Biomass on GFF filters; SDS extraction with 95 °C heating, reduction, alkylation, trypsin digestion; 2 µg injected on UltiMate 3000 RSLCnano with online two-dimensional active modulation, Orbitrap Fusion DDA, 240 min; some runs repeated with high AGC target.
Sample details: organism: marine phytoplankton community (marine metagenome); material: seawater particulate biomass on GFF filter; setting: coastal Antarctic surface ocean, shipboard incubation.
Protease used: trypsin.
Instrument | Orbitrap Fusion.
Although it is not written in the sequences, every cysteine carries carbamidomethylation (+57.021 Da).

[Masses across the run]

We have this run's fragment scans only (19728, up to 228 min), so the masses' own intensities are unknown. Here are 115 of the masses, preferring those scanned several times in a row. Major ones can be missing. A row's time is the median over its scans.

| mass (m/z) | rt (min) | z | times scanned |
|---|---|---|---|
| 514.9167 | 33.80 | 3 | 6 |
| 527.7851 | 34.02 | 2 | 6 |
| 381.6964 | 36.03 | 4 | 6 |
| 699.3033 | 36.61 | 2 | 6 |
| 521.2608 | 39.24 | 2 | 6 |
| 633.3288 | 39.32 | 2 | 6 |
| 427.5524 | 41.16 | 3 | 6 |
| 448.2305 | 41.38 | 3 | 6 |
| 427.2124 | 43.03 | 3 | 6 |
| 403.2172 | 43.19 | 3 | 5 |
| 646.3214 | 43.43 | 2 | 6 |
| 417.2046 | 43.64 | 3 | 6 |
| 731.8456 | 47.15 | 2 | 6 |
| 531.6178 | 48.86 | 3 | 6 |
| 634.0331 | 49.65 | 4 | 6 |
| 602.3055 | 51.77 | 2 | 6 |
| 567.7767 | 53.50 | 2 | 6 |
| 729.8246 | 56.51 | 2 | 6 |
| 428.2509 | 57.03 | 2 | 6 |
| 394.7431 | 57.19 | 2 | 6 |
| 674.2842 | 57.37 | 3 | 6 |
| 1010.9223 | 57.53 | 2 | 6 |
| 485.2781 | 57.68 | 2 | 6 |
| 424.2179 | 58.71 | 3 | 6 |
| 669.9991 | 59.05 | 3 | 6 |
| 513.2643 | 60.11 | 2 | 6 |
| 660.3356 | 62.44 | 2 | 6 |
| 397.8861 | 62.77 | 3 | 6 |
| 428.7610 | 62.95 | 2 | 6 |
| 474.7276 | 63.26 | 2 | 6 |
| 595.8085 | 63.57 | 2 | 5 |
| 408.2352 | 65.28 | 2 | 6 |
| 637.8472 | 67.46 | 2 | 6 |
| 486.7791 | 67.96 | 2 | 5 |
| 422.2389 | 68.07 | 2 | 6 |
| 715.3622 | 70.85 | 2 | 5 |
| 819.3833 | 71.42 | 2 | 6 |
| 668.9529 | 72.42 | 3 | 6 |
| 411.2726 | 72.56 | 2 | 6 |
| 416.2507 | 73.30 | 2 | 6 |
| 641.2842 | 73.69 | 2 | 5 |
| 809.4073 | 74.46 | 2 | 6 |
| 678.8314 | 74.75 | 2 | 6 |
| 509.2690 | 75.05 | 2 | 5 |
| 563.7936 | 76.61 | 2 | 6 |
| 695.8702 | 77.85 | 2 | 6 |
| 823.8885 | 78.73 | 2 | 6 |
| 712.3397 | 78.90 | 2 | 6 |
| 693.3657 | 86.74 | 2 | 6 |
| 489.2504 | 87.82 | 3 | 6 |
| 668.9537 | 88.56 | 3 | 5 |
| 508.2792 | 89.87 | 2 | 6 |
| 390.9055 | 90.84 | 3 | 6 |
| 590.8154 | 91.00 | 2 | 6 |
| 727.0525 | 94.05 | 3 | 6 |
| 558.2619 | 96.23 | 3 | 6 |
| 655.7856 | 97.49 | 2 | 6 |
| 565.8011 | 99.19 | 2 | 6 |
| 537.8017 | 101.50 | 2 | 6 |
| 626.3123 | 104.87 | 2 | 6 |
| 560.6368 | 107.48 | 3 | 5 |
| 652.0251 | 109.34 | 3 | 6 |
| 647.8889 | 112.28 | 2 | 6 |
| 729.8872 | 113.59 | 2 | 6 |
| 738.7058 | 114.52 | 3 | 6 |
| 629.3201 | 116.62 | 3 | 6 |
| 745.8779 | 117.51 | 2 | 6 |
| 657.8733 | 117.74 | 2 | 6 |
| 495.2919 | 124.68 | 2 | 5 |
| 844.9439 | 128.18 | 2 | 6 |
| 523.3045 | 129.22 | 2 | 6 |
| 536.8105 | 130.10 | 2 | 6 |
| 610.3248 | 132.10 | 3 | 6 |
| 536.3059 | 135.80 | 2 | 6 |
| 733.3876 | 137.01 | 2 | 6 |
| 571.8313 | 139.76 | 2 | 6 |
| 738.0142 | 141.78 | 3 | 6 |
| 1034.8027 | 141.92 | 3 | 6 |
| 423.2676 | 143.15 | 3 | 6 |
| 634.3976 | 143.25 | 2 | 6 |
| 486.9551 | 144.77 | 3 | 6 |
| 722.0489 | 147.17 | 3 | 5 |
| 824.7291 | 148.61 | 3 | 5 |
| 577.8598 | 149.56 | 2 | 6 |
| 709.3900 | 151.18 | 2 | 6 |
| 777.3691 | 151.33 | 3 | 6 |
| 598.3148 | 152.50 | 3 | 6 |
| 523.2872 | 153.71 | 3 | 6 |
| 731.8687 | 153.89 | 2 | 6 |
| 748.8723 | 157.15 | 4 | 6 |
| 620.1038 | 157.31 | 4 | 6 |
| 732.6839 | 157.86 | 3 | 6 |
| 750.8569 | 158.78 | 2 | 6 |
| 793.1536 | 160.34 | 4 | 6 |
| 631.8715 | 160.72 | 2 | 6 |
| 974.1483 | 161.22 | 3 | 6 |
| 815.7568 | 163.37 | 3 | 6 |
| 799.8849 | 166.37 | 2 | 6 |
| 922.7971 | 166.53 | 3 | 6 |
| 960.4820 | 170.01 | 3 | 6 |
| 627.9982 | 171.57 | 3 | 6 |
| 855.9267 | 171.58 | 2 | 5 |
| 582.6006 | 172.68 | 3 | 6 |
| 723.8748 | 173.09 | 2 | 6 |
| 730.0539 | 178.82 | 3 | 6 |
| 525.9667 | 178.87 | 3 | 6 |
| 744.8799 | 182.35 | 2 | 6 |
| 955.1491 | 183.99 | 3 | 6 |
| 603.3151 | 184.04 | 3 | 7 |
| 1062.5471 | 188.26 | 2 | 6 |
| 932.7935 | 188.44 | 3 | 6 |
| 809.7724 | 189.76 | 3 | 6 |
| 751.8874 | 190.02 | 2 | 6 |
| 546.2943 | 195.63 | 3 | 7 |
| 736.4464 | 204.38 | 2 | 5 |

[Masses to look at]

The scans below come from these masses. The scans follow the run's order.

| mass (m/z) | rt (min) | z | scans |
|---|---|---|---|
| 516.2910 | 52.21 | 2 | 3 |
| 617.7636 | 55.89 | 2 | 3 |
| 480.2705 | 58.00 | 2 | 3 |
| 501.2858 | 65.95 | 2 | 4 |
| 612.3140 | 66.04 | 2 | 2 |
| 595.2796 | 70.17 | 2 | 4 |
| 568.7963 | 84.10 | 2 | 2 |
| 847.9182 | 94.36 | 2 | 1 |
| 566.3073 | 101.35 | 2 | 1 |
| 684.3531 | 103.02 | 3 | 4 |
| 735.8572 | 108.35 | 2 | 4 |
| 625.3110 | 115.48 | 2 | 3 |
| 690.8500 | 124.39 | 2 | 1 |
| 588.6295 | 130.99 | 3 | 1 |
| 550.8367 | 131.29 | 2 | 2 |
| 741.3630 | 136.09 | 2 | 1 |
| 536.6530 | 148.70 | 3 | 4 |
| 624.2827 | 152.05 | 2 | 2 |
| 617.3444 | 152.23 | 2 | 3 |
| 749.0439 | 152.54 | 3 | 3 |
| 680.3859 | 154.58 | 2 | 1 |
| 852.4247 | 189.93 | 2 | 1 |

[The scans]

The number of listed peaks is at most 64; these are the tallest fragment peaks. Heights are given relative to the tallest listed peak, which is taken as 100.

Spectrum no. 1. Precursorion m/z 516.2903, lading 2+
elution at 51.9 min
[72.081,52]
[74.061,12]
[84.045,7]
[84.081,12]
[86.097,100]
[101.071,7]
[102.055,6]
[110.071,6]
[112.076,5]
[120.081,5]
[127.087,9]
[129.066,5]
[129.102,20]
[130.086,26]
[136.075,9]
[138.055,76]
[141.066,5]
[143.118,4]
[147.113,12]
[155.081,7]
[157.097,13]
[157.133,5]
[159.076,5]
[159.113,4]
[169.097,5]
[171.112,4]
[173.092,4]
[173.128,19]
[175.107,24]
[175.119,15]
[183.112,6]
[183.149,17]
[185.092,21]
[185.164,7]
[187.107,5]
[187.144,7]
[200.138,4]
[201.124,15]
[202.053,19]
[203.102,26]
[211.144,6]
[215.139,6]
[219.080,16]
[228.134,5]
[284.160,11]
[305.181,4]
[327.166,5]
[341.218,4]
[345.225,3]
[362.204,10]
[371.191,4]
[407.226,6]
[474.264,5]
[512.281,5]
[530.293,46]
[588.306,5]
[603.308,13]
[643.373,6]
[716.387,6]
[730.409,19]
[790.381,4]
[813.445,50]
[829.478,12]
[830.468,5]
Best candidate: TTVSLPAGTGK
Confidence: almost certain, 99%
Labelled peaks:
72.081  imm. V
74.061  a1
84.081  imm. K-NH3
86.097  imm. L/I
101.071  int(AG-CO)
129.066  int(AG)
129.102  y1-H2O
130.086  y1-NH3
141.066  int(GT-H2O)
147.113  y1
159.076  int(GT)
169.097  int(PA)
173.128  int(TV-CO)
175.107  a2
183.112  int(TV-H2O)
183.149  int(LP-CO)
185.092  b2-H2O
187.107  y2-NH3
201.124  int(TV)
203.102  b2
211.144  int(LP)
284.160  b3-H2O
305.181  y3
327.166  int(PAGT)
362.204  y4
371.191  b4-H2O
512.281  y6-H2O
530.293  y6
643.373  y7
730.409  y8
829.478  y9

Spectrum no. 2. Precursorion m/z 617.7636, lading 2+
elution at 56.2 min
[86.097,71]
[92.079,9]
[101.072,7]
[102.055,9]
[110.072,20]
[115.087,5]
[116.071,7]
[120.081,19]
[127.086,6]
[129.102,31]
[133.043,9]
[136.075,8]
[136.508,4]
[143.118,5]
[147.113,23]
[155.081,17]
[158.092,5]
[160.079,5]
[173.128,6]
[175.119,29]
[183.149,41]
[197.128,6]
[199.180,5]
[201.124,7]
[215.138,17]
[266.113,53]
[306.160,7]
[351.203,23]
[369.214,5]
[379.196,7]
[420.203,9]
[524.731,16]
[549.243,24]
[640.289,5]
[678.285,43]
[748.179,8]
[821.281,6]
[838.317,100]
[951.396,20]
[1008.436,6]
Best candidate: EGPLCEENMR
Confidence: almost certain, 99%
Labelled peaks:
86.097  imm. L/I
102.055  a1
127.086  int(GP-CO)
133.043  imm. C(cam)
155.081  int(GP)
158.092  y1-NH3
175.119  y1
266.113  b3-H2O
306.160  y2
379.196  b4-H2O
420.203  y3
524.731  y8++
549.243  y4
678.285  y5
821.281  y6-NH3
838.317  y6
951.396  y7

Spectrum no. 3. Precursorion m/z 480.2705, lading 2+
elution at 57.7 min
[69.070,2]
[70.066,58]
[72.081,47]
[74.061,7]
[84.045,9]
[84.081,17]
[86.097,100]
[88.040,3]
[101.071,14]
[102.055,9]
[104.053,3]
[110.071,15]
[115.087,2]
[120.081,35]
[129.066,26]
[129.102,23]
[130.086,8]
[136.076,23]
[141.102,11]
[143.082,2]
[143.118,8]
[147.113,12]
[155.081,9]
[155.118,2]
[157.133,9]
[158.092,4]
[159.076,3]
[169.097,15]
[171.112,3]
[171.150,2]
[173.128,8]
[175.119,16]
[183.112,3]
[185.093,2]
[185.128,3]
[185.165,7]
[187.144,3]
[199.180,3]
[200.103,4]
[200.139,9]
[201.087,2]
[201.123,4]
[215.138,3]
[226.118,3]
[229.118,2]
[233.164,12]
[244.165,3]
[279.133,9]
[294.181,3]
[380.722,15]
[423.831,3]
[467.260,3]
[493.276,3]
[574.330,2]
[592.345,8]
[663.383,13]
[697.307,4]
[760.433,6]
Best candidate: AGAPLGAAGFK
Confidence: almost certain, 98%
Labelled peaks:
70.066  imm. P
84.081  imm. K-NH3
86.097  imm. L/I
101.071  a2
115.087  int(AA-CO)
120.081  imm. F
129.066  b2
129.102  y1-H2O
130.086  y1-NH3
141.102  int(AP-CO)
143.082  int(AA)
143.118  int(LG-CO)
147.113  y1
169.097  int(AP)
171.112  int(LG)
200.103  b3
226.118  int(GAP)
294.181  y2
380.722  y8++
467.260  b6
493.276  y5
663.383  y7
760.433  y8

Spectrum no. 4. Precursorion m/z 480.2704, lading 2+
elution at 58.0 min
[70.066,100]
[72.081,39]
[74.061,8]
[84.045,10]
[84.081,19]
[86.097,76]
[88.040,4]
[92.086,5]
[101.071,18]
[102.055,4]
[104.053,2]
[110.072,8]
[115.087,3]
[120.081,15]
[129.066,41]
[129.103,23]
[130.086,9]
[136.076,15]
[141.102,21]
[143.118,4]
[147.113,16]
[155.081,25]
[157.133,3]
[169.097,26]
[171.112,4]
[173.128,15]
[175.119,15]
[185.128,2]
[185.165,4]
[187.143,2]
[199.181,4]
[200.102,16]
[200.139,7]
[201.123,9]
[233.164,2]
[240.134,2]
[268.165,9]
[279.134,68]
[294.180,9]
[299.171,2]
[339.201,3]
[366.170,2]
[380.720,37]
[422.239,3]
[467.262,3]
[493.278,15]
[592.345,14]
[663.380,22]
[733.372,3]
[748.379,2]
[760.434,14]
Same precursor as scan 3 and at about the same time. Shared peaks include that scan's b3, b6, y1, y2, y5, y7, y8 and y8++.
Best candidate: AGAPLGAAGFK
Confidence: almost certain, 99%
Labelled peaks:
70.066  imm. P
84.081  imm. K-NH3
86.097  imm. L/I
101.071  a2
120.081  imm. F
129.066  b2
129.103  y1-H2O
130.086  y1-NH3
141.102  int(AP-CO)
143.118  int(LG-CO)
147.113  y1
169.097  int(AP)
171.112  int(LG)
200.102  b3
268.165  int(PLG)
294.180  y2
339.201  int(GAPL)
380.720  y8++
422.239  y4
467.262  b6
493.278  y5
663.380  y7
760.434  y8

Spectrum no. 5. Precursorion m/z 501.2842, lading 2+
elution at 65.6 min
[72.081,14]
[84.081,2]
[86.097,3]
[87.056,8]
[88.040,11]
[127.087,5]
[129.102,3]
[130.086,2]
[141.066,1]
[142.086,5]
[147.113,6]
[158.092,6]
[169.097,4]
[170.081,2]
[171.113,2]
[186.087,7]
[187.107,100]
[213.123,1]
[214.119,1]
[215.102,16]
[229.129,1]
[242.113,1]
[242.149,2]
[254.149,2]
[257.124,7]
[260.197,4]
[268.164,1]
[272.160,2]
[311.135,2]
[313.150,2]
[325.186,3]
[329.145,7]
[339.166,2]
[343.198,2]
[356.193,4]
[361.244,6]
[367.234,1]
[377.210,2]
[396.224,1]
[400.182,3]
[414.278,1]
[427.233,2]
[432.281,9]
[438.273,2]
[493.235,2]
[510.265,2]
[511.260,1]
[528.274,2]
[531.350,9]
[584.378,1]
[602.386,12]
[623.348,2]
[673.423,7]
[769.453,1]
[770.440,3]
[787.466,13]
Best candidate: DVNAAVATIK
Confidence: almost certain, 99%
Labelled peaks:
72.081  imm. V
84.081  imm. K-NH3
86.097  imm. L/I
87.056  imm. N
88.040  a1
129.102  y1-H2O
130.086  y1-NH3
147.113  y1
158.092  int(NA-CO)
171.113  int(AV)
186.087  int(NA)
187.107  a2
214.119  int(VN)
215.102  b2
242.149  int(AAV)
254.149  int(VAT-H2O)
257.124  int(NAA)
260.197  y2
272.160  int(VAT)
311.135  b3-H2O
329.145  b3
343.198  int(AVAT)
356.193  int(VNAA)
361.244  y3
400.182  b4
432.281  y4
531.350  y5
584.378  y6-H2O
602.386  y6
673.423  y7
769.453  y8-H2O
770.440  y8-NH3
787.466  y8

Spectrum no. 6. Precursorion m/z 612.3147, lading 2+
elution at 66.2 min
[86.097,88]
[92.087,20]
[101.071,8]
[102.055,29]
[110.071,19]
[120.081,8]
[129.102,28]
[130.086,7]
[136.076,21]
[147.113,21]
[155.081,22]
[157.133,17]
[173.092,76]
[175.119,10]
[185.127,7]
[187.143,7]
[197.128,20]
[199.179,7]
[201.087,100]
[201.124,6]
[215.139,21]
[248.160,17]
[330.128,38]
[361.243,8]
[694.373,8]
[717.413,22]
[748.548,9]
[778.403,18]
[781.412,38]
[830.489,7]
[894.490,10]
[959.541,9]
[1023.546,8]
Best candidate: AEEISSM[Oxidation]VLTK
Confidence: almost certain, 99%
Labelled peaks:
86.097  imm. L/I
102.055  imm. E
129.102  y1-H2O
130.086  y1-NH3
147.113  y1
173.092  a2
187.143  int(LT-CO)
197.128  int(LT-H2O)
201.087  b2
201.124  int(IS)
215.139  int(LT)
248.160  y2
330.128  b3
361.243  y3
694.373  y6
717.413  y7-CH4SO
781.412  y7
894.490  y8
959.541  y9-CH4SO
1023.546  y9

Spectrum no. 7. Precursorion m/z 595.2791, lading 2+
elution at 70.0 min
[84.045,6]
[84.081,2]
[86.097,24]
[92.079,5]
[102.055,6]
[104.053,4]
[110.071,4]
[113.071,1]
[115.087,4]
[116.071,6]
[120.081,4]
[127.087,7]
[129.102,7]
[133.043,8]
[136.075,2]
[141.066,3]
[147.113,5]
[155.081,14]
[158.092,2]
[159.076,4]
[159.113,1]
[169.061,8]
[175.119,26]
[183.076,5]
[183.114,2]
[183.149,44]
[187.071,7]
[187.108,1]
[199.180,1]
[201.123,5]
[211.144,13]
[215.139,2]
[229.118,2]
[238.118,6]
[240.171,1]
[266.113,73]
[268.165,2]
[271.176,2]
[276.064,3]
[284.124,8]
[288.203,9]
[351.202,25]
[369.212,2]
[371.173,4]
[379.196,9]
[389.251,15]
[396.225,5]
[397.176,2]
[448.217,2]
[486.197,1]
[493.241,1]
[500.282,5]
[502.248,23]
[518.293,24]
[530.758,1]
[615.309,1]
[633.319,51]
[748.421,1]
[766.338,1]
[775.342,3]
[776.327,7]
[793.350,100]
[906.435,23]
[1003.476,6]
Best candidate: EGPLCDETLR
Confidence: highly likely, 95%
Labelled peaks:
84.045  imm. E-H2O
86.097  imm. L/I
102.055  a1
127.087  int(GP-CO)
133.043  imm. C(cam)
155.081  int(GP)
158.092  y1-NH3
159.076  a2
169.061  b2-H2O
175.119  y1
183.149  int(PL-CO)
187.071  b2
211.144  int(PL)
215.139  int(TL)
266.113  b3-H2O
268.165  int(GPL)
271.176  y2-NH3
276.064  int(CD)
284.124  b3
288.203  y2
371.173  int(PLC)
379.196  b4-H2O
389.251  y3
397.176  y6++
493.241  y8-H2O++
500.282  y4-H2O
502.248  y8++
518.293  y4
530.758  y9++
615.309  y5-H2O
633.319  y5
775.342  y6-H2O
776.327  y6-NH3
793.350  y6
906.435  y7

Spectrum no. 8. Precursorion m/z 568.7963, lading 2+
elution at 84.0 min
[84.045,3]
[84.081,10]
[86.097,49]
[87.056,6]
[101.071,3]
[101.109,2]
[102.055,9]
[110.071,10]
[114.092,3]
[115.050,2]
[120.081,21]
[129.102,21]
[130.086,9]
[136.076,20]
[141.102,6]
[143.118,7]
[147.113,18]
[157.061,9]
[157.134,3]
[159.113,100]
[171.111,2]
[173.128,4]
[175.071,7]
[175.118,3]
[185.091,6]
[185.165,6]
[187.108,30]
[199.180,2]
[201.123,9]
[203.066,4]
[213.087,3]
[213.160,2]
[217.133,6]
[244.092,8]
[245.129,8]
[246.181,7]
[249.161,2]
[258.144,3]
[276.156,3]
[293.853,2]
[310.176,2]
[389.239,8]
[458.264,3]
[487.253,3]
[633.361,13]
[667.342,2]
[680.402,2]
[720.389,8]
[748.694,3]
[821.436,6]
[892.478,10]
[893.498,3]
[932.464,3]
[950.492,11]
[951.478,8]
Best candidate: SVETSPFLEK
Confidence: almost certain, 99%
Labelled peaks:
84.045  imm. E-H2O
84.081  imm. K-NH3
86.097  imm. L/I
102.055  imm. E
120.081  imm. F
129.102  y1-H2O
130.086  y1-NH3
147.113  y1
159.113  a2
185.091  int(SP)
187.108  b2
217.133  int(PF-CO)
245.129  int(PF)
258.144  y2-H2O
276.156  y2
389.239  y3
487.253  int(PFLE)
633.361  y5
720.389  y6
821.436  y7
932.464  y8-H2O
950.492  y8

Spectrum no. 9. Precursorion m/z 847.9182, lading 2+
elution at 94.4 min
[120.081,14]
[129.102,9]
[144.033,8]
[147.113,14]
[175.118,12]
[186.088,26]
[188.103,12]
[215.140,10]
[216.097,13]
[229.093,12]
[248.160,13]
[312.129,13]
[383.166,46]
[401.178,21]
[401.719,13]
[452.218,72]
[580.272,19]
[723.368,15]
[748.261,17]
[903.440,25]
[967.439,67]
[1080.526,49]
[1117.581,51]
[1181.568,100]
Best candidate: ANNTLTIED[Methyl]SGIGM[Oxidation]TK
Confidence: less likely, 30%
Not ruled out: ANNTLTIE[Methyl]DSGIGM[Oxidation]TK - less likely, 20%
Same sequence; the site is what is uncertain.
Labelled peaks, assuming the first:
129.102  y1-H2O
147.113  y1
186.088  b2
188.103  int(NT-CO)
215.140  int(TL)
216.097  int(NT)
229.093  int(NN)
248.160  y2
383.166  b4-H2O
401.178  b4
452.218  y4
903.440  y9-CH4SO
967.439  y9
1080.526  y10
1117.581  y11-CH4SO
1181.568  y11

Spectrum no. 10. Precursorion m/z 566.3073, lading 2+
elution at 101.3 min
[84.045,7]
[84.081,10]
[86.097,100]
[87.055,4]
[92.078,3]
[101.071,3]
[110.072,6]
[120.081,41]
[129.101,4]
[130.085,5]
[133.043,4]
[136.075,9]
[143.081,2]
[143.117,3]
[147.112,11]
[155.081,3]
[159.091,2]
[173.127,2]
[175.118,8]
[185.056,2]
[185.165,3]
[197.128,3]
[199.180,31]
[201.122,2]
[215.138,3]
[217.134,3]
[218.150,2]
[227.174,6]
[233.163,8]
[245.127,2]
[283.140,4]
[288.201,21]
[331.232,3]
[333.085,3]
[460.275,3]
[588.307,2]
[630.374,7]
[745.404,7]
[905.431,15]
Best candidate: LLCDGIELAK
Confidence: almost certain, 99%
Labelled peaks:
84.045  imm. E-H2O
84.081  imm. K-NH3
86.097  imm. L/I
129.101  y1-H2O
130.085  y1-NH3
133.043  imm. C(cam)
147.112  y1
199.180  a2
201.122  y2-NH3
218.150  y2
227.174  b2
331.232  y3
333.085  int(CDG)
460.275  y4
630.374  y6
745.404  y7
905.431  y8

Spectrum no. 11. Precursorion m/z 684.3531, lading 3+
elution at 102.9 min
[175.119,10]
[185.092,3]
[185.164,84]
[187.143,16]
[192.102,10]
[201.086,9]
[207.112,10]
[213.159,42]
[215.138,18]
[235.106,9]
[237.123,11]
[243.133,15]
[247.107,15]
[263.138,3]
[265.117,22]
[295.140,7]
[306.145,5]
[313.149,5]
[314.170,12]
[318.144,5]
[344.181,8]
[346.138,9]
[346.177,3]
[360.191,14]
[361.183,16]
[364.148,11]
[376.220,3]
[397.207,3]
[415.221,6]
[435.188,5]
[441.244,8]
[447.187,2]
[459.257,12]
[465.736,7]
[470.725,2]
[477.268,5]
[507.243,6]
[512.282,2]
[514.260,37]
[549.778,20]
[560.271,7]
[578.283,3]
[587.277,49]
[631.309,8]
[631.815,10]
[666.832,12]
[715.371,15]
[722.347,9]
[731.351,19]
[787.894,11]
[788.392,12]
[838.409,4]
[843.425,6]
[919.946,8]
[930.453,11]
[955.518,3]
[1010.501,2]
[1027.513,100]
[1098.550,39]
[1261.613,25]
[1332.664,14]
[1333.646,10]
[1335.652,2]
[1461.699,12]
Best candidate: LVYTIEAYAPSQKPEGER
Confidence: almost certain, 99%
Labelled peaks:
175.119  y1
185.092  int(PS)
185.164  a2
187.143  int(TI-CO)
201.086  int(EA)
207.112  int(AY-CO)
213.159  b2
215.138  int(TI)
235.106  int(AY)
237.123  int(YT-CO)
243.133  int(IE)
247.107  int(YT-H2O)
263.138  int(VY)
265.117  int(YT)
295.140  int(PSQ-H2O)
306.145  int(AYA)
313.149  int(PSQ)
314.170  int(IEA)
344.181  int(TIE)
346.138  int(EAY-H2O)
361.183  y3
364.148  int(EAY)
376.220  b3
415.221  int(TIEA)
435.188  int(EAYA)
441.244  int(PSQK)
459.257  b4-H2O
465.736  y8++
477.268  b4
507.243  int(YTIE)
514.260  y9++
549.778  y10++
587.277  y5
631.309  y11++
631.815  y11++ isotope
666.832  y12++
715.371  y6
722.347  y13-H2O++
731.351  y13++
787.894  y14++
788.392  y14++ isotope
838.409  y15++
843.425  y7
919.946  y16++
930.453  y8
1010.501  y9-NH3
1027.513  y9
1098.550  y10
1261.613  y11
1332.664  y12
1461.699  y13

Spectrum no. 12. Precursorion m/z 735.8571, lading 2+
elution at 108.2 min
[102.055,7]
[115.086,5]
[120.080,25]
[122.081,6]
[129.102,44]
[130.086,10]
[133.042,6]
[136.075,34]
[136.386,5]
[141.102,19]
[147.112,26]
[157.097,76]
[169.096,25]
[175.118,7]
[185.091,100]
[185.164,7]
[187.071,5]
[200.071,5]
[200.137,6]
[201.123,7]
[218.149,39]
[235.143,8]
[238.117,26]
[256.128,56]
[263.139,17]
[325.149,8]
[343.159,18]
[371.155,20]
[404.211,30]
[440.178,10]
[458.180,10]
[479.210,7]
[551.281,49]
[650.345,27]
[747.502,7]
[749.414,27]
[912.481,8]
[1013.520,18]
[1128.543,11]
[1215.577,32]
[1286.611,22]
Best candidate: SPASDTYVVFGEAK
Confidence: almost certain, 99%
Labelled peaks:
102.055  imm. E
120.080  imm. F
129.102  y1-H2O
130.086  y1-NH3
136.075  imm. Y
141.102  int(PA-CO)
147.112  y1
157.097  a2
169.096  int(PA)
185.091  b2
187.071  int(GE)
200.137  y2-H2O
201.123  y2-NH3
218.149  y2
235.143  int(YV-CO)
238.117  b3-H2O
256.128  b3
263.139  int(YV)
325.149  b4-H2O
343.159  b4
371.155  int(PASD)
404.211  y4
440.178  b5-H2O
458.180  b5
479.210  int(DTYV)
551.281  y5
650.345  y6
749.414  y7
912.481  y8
1013.520  y9
1128.543  y10
1215.577  y11
1286.611  y12

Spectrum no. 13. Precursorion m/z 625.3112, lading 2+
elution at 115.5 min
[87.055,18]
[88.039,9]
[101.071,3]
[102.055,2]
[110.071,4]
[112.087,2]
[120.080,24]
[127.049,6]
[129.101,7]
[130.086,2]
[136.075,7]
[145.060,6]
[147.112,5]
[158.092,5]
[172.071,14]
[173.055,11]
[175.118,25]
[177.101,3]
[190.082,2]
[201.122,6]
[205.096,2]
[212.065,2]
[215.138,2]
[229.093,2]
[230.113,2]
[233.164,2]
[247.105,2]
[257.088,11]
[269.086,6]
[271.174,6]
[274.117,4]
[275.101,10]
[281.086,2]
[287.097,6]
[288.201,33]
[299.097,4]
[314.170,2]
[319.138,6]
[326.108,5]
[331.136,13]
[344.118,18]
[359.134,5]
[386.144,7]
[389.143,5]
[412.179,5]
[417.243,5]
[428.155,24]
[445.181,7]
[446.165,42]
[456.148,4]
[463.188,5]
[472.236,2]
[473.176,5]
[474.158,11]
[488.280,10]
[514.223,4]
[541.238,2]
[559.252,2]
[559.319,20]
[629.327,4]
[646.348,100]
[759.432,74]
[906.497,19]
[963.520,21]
Best candidate: DGNGFISAAELR
Confidence: almost certain, 99%
Labelled peaks:
87.055  imm. N
88.039  a1
102.055  imm. E
112.087  imm. R-NH3
120.080  imm. F
145.060  a2
158.092  y1-NH3
172.071  int(GN)
173.055  b2
175.118  y1
177.101  int(GF-CO)
201.122  int(IS)
205.096  int(GF)
229.093  int(GNG)
230.113  int(SAA)
269.086  b3-H2O
271.174  y2-NH3
287.097  b3
288.201  y2
314.170  int(AEL)
319.138  int(NGF)
326.108  b4-H2O
344.118  b4
417.243  y3
473.176  b5-H2O
474.158  b5-NH3
488.280  y4
559.319  y5
629.327  y6-NH3
646.348  y6
759.432  y7
906.497  y8
963.520  y9

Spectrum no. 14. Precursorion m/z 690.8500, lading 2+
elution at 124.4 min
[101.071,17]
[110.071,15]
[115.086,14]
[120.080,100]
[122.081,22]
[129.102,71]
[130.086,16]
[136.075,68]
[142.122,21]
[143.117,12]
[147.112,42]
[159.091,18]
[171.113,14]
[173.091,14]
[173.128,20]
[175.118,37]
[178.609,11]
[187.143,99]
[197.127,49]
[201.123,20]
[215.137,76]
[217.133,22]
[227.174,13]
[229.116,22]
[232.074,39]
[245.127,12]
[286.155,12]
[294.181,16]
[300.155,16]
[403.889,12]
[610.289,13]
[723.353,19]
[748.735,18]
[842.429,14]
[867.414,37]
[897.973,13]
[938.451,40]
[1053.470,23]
Best candidate: ITIDAGSLSDNFK
Confidence: almost certain, 99%
Labelled peaks:
120.080  imm. F
129.102  y1-H2O
130.086  y1-NH3
147.112  y1
173.128  int(SL-CO)
187.143  a2
197.127  b2-H2O
201.123  int(SL)
215.137  b2
229.116  int(ID)
294.181  y2
300.155  int(IDA)
610.289  y5
723.353  y6
867.414  y8
938.451  y9
1053.470  y10

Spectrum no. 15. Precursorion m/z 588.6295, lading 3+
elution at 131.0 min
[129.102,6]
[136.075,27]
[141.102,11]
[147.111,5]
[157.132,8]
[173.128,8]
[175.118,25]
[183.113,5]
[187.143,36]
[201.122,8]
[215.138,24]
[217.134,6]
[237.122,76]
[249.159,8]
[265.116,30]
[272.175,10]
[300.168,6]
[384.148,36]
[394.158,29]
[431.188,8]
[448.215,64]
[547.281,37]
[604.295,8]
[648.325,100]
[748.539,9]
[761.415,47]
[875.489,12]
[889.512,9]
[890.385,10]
Best candidate: TYELPDGNIITVGSER
Confidence: almost certain, 99%
Labelled peaks:
136.075  imm. Y
173.128  int(TV-CO)
175.118  y1
183.113  int(TV-H2O)
187.143  int(IT-CO)
201.122  int(TV)
215.138  int(IT)
237.122  a2
265.116  b2
384.148  int(PDGN)
394.158  b3
431.188  y4-NH3
448.215  y4
547.281  y5
604.295  b5
648.325  y6
761.415  y7
890.385  b8

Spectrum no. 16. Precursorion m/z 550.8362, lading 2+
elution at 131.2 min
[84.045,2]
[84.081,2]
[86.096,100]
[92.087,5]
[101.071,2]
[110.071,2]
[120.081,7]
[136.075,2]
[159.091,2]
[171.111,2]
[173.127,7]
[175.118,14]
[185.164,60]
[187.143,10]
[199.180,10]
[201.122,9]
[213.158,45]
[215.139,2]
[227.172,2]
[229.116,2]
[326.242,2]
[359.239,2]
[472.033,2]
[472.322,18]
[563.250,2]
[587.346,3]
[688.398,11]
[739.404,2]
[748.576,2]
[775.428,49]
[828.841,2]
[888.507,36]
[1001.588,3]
Best candidate: VLISTDLLAR
Confidence: more likely than not, 75%
Labelled peaks:
86.096  imm. L/I
173.127  int(IS-CO)
175.118  y1
185.164  a2
199.180  int(LI-CO)
201.122  int(IS)
213.158  b2
227.172  int(LI)
229.116  int(DL)
326.242  b3
359.239  y3
472.322  y4
587.346  y5
688.398  y6
775.428  y7
888.507  y8
1001.588  y9

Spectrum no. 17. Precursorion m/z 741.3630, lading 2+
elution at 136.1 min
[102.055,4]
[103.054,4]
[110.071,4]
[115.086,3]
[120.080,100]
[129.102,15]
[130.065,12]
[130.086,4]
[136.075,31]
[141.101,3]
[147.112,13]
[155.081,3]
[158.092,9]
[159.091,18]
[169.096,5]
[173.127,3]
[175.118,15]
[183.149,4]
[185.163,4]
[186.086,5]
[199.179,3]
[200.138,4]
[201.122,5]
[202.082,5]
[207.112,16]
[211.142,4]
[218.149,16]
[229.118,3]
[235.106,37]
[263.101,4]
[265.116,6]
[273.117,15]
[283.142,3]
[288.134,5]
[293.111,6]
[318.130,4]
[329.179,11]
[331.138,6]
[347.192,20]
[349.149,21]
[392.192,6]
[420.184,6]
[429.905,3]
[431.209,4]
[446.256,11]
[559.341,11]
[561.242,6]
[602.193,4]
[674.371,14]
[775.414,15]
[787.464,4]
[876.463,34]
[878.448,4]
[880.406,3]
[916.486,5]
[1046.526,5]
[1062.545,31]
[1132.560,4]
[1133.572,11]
Best candidate: FSNAWTTDLVEAK
Confidence: almost certain, 99%
Labelled peaks:
102.055  imm. E
120.080  imm. F
129.102  y1-H2O
130.086  y1-NH3
147.112  y1
158.092  int(NA-CO)
159.091  imm. W
186.086  int(NA)
200.138  y2-H2O
201.122  y2-NH3
202.082  int(SN)
207.112  a2
218.149  y2
229.118  int(DL)
235.106  b2
273.117  int(SNA)
288.134  int(WT)
318.130  int(TTD)
329.179  y3-H2O
331.138  b3-H2O
347.192  y3
349.149  b3
392.192  a4
420.184  b4
431.209  int(TTDL)
446.256  y4
559.341  y5
674.371  y6
775.414  y7
876.463  y8
1062.545  y9
1133.572  y10

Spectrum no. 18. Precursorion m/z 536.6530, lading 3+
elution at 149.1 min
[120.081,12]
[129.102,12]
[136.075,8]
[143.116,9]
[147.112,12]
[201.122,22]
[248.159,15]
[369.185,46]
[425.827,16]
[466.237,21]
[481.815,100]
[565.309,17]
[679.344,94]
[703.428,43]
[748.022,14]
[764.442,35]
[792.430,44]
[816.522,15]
Best candidate: unidentified

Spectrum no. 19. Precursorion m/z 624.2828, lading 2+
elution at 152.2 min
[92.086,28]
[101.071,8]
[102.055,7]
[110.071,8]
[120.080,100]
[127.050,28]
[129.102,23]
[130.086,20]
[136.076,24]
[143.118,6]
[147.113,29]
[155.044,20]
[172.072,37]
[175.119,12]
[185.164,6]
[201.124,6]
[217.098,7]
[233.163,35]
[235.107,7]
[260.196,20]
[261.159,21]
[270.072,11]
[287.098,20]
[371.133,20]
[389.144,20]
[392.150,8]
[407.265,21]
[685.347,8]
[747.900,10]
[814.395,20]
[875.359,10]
Best candidate: GNDFEDYFLK
Confidence: almost certain, 99%
Labelled peaks:
102.055  imm. E
120.080  imm. F
129.102  y1-H2O
130.086  y1-NH3
136.076  imm. Y
147.113  y1
155.044  b2-NH3
172.072  b2
233.163  int(FL-CO)
260.196  y2
261.159  int(FL)
270.072  b3-NH3
287.098  b3
407.265  y3
685.347  y5
814.395  y6

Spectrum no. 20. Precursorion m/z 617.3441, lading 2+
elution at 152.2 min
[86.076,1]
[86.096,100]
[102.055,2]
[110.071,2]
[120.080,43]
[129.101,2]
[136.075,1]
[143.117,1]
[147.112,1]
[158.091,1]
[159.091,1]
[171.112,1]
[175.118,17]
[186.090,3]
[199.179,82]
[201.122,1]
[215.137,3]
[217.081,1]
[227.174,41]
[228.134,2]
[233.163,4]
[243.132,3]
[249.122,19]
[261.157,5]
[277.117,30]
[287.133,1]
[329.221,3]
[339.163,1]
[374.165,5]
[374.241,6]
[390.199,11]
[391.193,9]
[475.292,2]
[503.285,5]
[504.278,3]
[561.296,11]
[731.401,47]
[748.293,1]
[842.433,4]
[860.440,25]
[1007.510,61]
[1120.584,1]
Best candidate: LLFELGGISER
Confidence: more likely than not, 75%
Labelled peaks:
86.096  imm. L/I
102.055  imm. E
120.080  imm. F
143.117  int(LG-CO)
158.091  y1-NH3
171.112  int(LG)
175.118  y1
199.179  a2
201.122  int(IS)
215.137  int(EL-CO)
217.081  int(SE)
227.174  b2
228.134  int(LGG)
233.163  int(LF-CO)
243.132  int(EL)
249.122  int(FE-CO)
261.157  int(LF)
277.117  int(FE)
287.133  y2-NH3
374.165  y3-NH3
374.241  b3
390.199  int(LFE)
391.193  y3
475.292  a4
503.285  b4
504.278  y4
561.296  y5
731.401  y7
842.433  y8-H2O
860.440  y8
1007.510  y9
1120.584  y10

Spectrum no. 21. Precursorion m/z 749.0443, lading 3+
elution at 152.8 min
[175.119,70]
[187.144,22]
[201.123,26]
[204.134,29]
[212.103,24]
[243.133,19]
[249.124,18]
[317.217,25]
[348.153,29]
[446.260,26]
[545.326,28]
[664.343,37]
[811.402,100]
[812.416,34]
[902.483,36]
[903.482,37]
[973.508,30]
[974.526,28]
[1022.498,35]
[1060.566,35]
Best candidate: IGNHIEFPNYSADELVEIGK
Confidence: almost certain, 99%
Labelled peaks:
204.134  y2
212.103  int(PN)
243.133  int(IE)
317.217  y3
446.260  y4
545.326  y5
664.343  b6
811.402  b7
902.483  y8
903.482  y8 isotope
973.508  y9
1022.498  b9
1060.566  y10

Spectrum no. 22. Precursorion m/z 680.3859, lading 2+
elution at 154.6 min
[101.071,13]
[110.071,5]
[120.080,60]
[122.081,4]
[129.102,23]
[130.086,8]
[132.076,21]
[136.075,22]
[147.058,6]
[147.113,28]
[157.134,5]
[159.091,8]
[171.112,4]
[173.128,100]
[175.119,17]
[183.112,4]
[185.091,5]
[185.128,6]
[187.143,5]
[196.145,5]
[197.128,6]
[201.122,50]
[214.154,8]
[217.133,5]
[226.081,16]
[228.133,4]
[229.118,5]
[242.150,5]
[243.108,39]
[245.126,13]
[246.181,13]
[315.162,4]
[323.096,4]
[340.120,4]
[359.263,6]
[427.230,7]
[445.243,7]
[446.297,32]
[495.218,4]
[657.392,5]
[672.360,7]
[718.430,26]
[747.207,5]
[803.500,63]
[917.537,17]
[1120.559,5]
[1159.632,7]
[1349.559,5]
Best candidate: SLNQNPFISLVK
Confidence: almost certain, 99%
Labelled peaks:
101.071  imm. Q
120.080  imm. F
129.102  y1-H2O
130.086  y1-NH3
147.113  y1
173.128  a2
183.112  b2-H2O
201.122  b2
217.133  int(PF-CO)
228.133  int(LN)
243.108  int(NQ)
245.126  int(PF)
246.181  y2
315.162  b3
359.263  y3
445.243  int(PFIS)
446.297  y4
657.392  int(PFISLV)
803.500  y7
917.537  y8
1159.632  y10

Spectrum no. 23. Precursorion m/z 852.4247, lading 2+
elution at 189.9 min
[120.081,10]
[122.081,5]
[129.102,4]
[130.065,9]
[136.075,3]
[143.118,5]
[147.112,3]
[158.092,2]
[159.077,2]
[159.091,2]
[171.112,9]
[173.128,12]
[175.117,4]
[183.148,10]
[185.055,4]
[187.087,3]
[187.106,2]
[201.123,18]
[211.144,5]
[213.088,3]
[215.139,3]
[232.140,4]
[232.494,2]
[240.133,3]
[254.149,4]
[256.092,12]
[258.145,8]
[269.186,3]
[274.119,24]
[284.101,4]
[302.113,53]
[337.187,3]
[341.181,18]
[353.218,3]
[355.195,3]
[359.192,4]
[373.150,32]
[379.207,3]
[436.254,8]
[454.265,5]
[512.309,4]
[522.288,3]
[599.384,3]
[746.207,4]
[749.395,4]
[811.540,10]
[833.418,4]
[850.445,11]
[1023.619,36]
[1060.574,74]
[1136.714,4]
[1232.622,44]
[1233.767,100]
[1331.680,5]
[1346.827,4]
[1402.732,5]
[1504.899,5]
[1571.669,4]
Best candidate: DWAVGDPLTQEIFGR
Confidence: almost certain, 99%
Labelled peaks:
120.081  imm. F
143.118  int(AV-CO)
158.092  y1-NH3
159.091  imm. W
171.112  int(AV)
175.117  y1
183.148  int(PL-CO)
211.144  int(PL)
213.088  int(DP)
215.139  int(LT)
232.140  y2
274.119  a2
284.101  b2-H2O
302.113  b2
373.150  b3
379.207  y3
749.395  y6
833.418  y7-NH3
850.445  y7
1060.574  y9
1232.622  y11
1331.680  y12
1402.732  y13

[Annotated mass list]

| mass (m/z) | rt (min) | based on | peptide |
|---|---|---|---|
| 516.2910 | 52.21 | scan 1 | TTVSLPAGTGK |
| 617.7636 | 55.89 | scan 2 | EGPLCEENMR |
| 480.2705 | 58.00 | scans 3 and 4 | AGAPLGAAGFK |
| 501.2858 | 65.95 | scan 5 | DVNAAVATIK |
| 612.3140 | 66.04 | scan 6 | AEEISSM[Oxidation]VLTK |
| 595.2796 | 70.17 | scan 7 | EGPLCDETLR |
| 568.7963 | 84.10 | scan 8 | SVETSPFLEK |
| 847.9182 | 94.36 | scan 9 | ANNTLTIED[Methyl]SGIGM[Oxidation]TK (only a guess) |
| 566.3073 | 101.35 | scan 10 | LLCDGIELAK |
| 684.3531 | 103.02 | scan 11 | LVYTIEAYAPSQKPEGER |
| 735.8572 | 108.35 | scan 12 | SPASDTYVVFGEAK |
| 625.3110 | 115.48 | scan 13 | DGNGFISAAELR |
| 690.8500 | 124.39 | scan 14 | ITIDAGSLSDNFK |
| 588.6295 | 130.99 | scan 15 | TYELPDGNIITVGSER |
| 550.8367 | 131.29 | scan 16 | VLISTDLLAR (uncertain) |
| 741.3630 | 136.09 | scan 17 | FSNAWTTDLVEAK |
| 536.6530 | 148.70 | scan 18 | unassigned |
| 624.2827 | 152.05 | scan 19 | GNDFEDYFLK |
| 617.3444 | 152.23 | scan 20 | LLFELGGISER (uncertain) |
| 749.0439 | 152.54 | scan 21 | IGNHIEFPNYSADELVEIGK |
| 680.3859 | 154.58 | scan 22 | SLNQNPFISLVK |
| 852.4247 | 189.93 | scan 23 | DWAVGDPLTQEIFGR |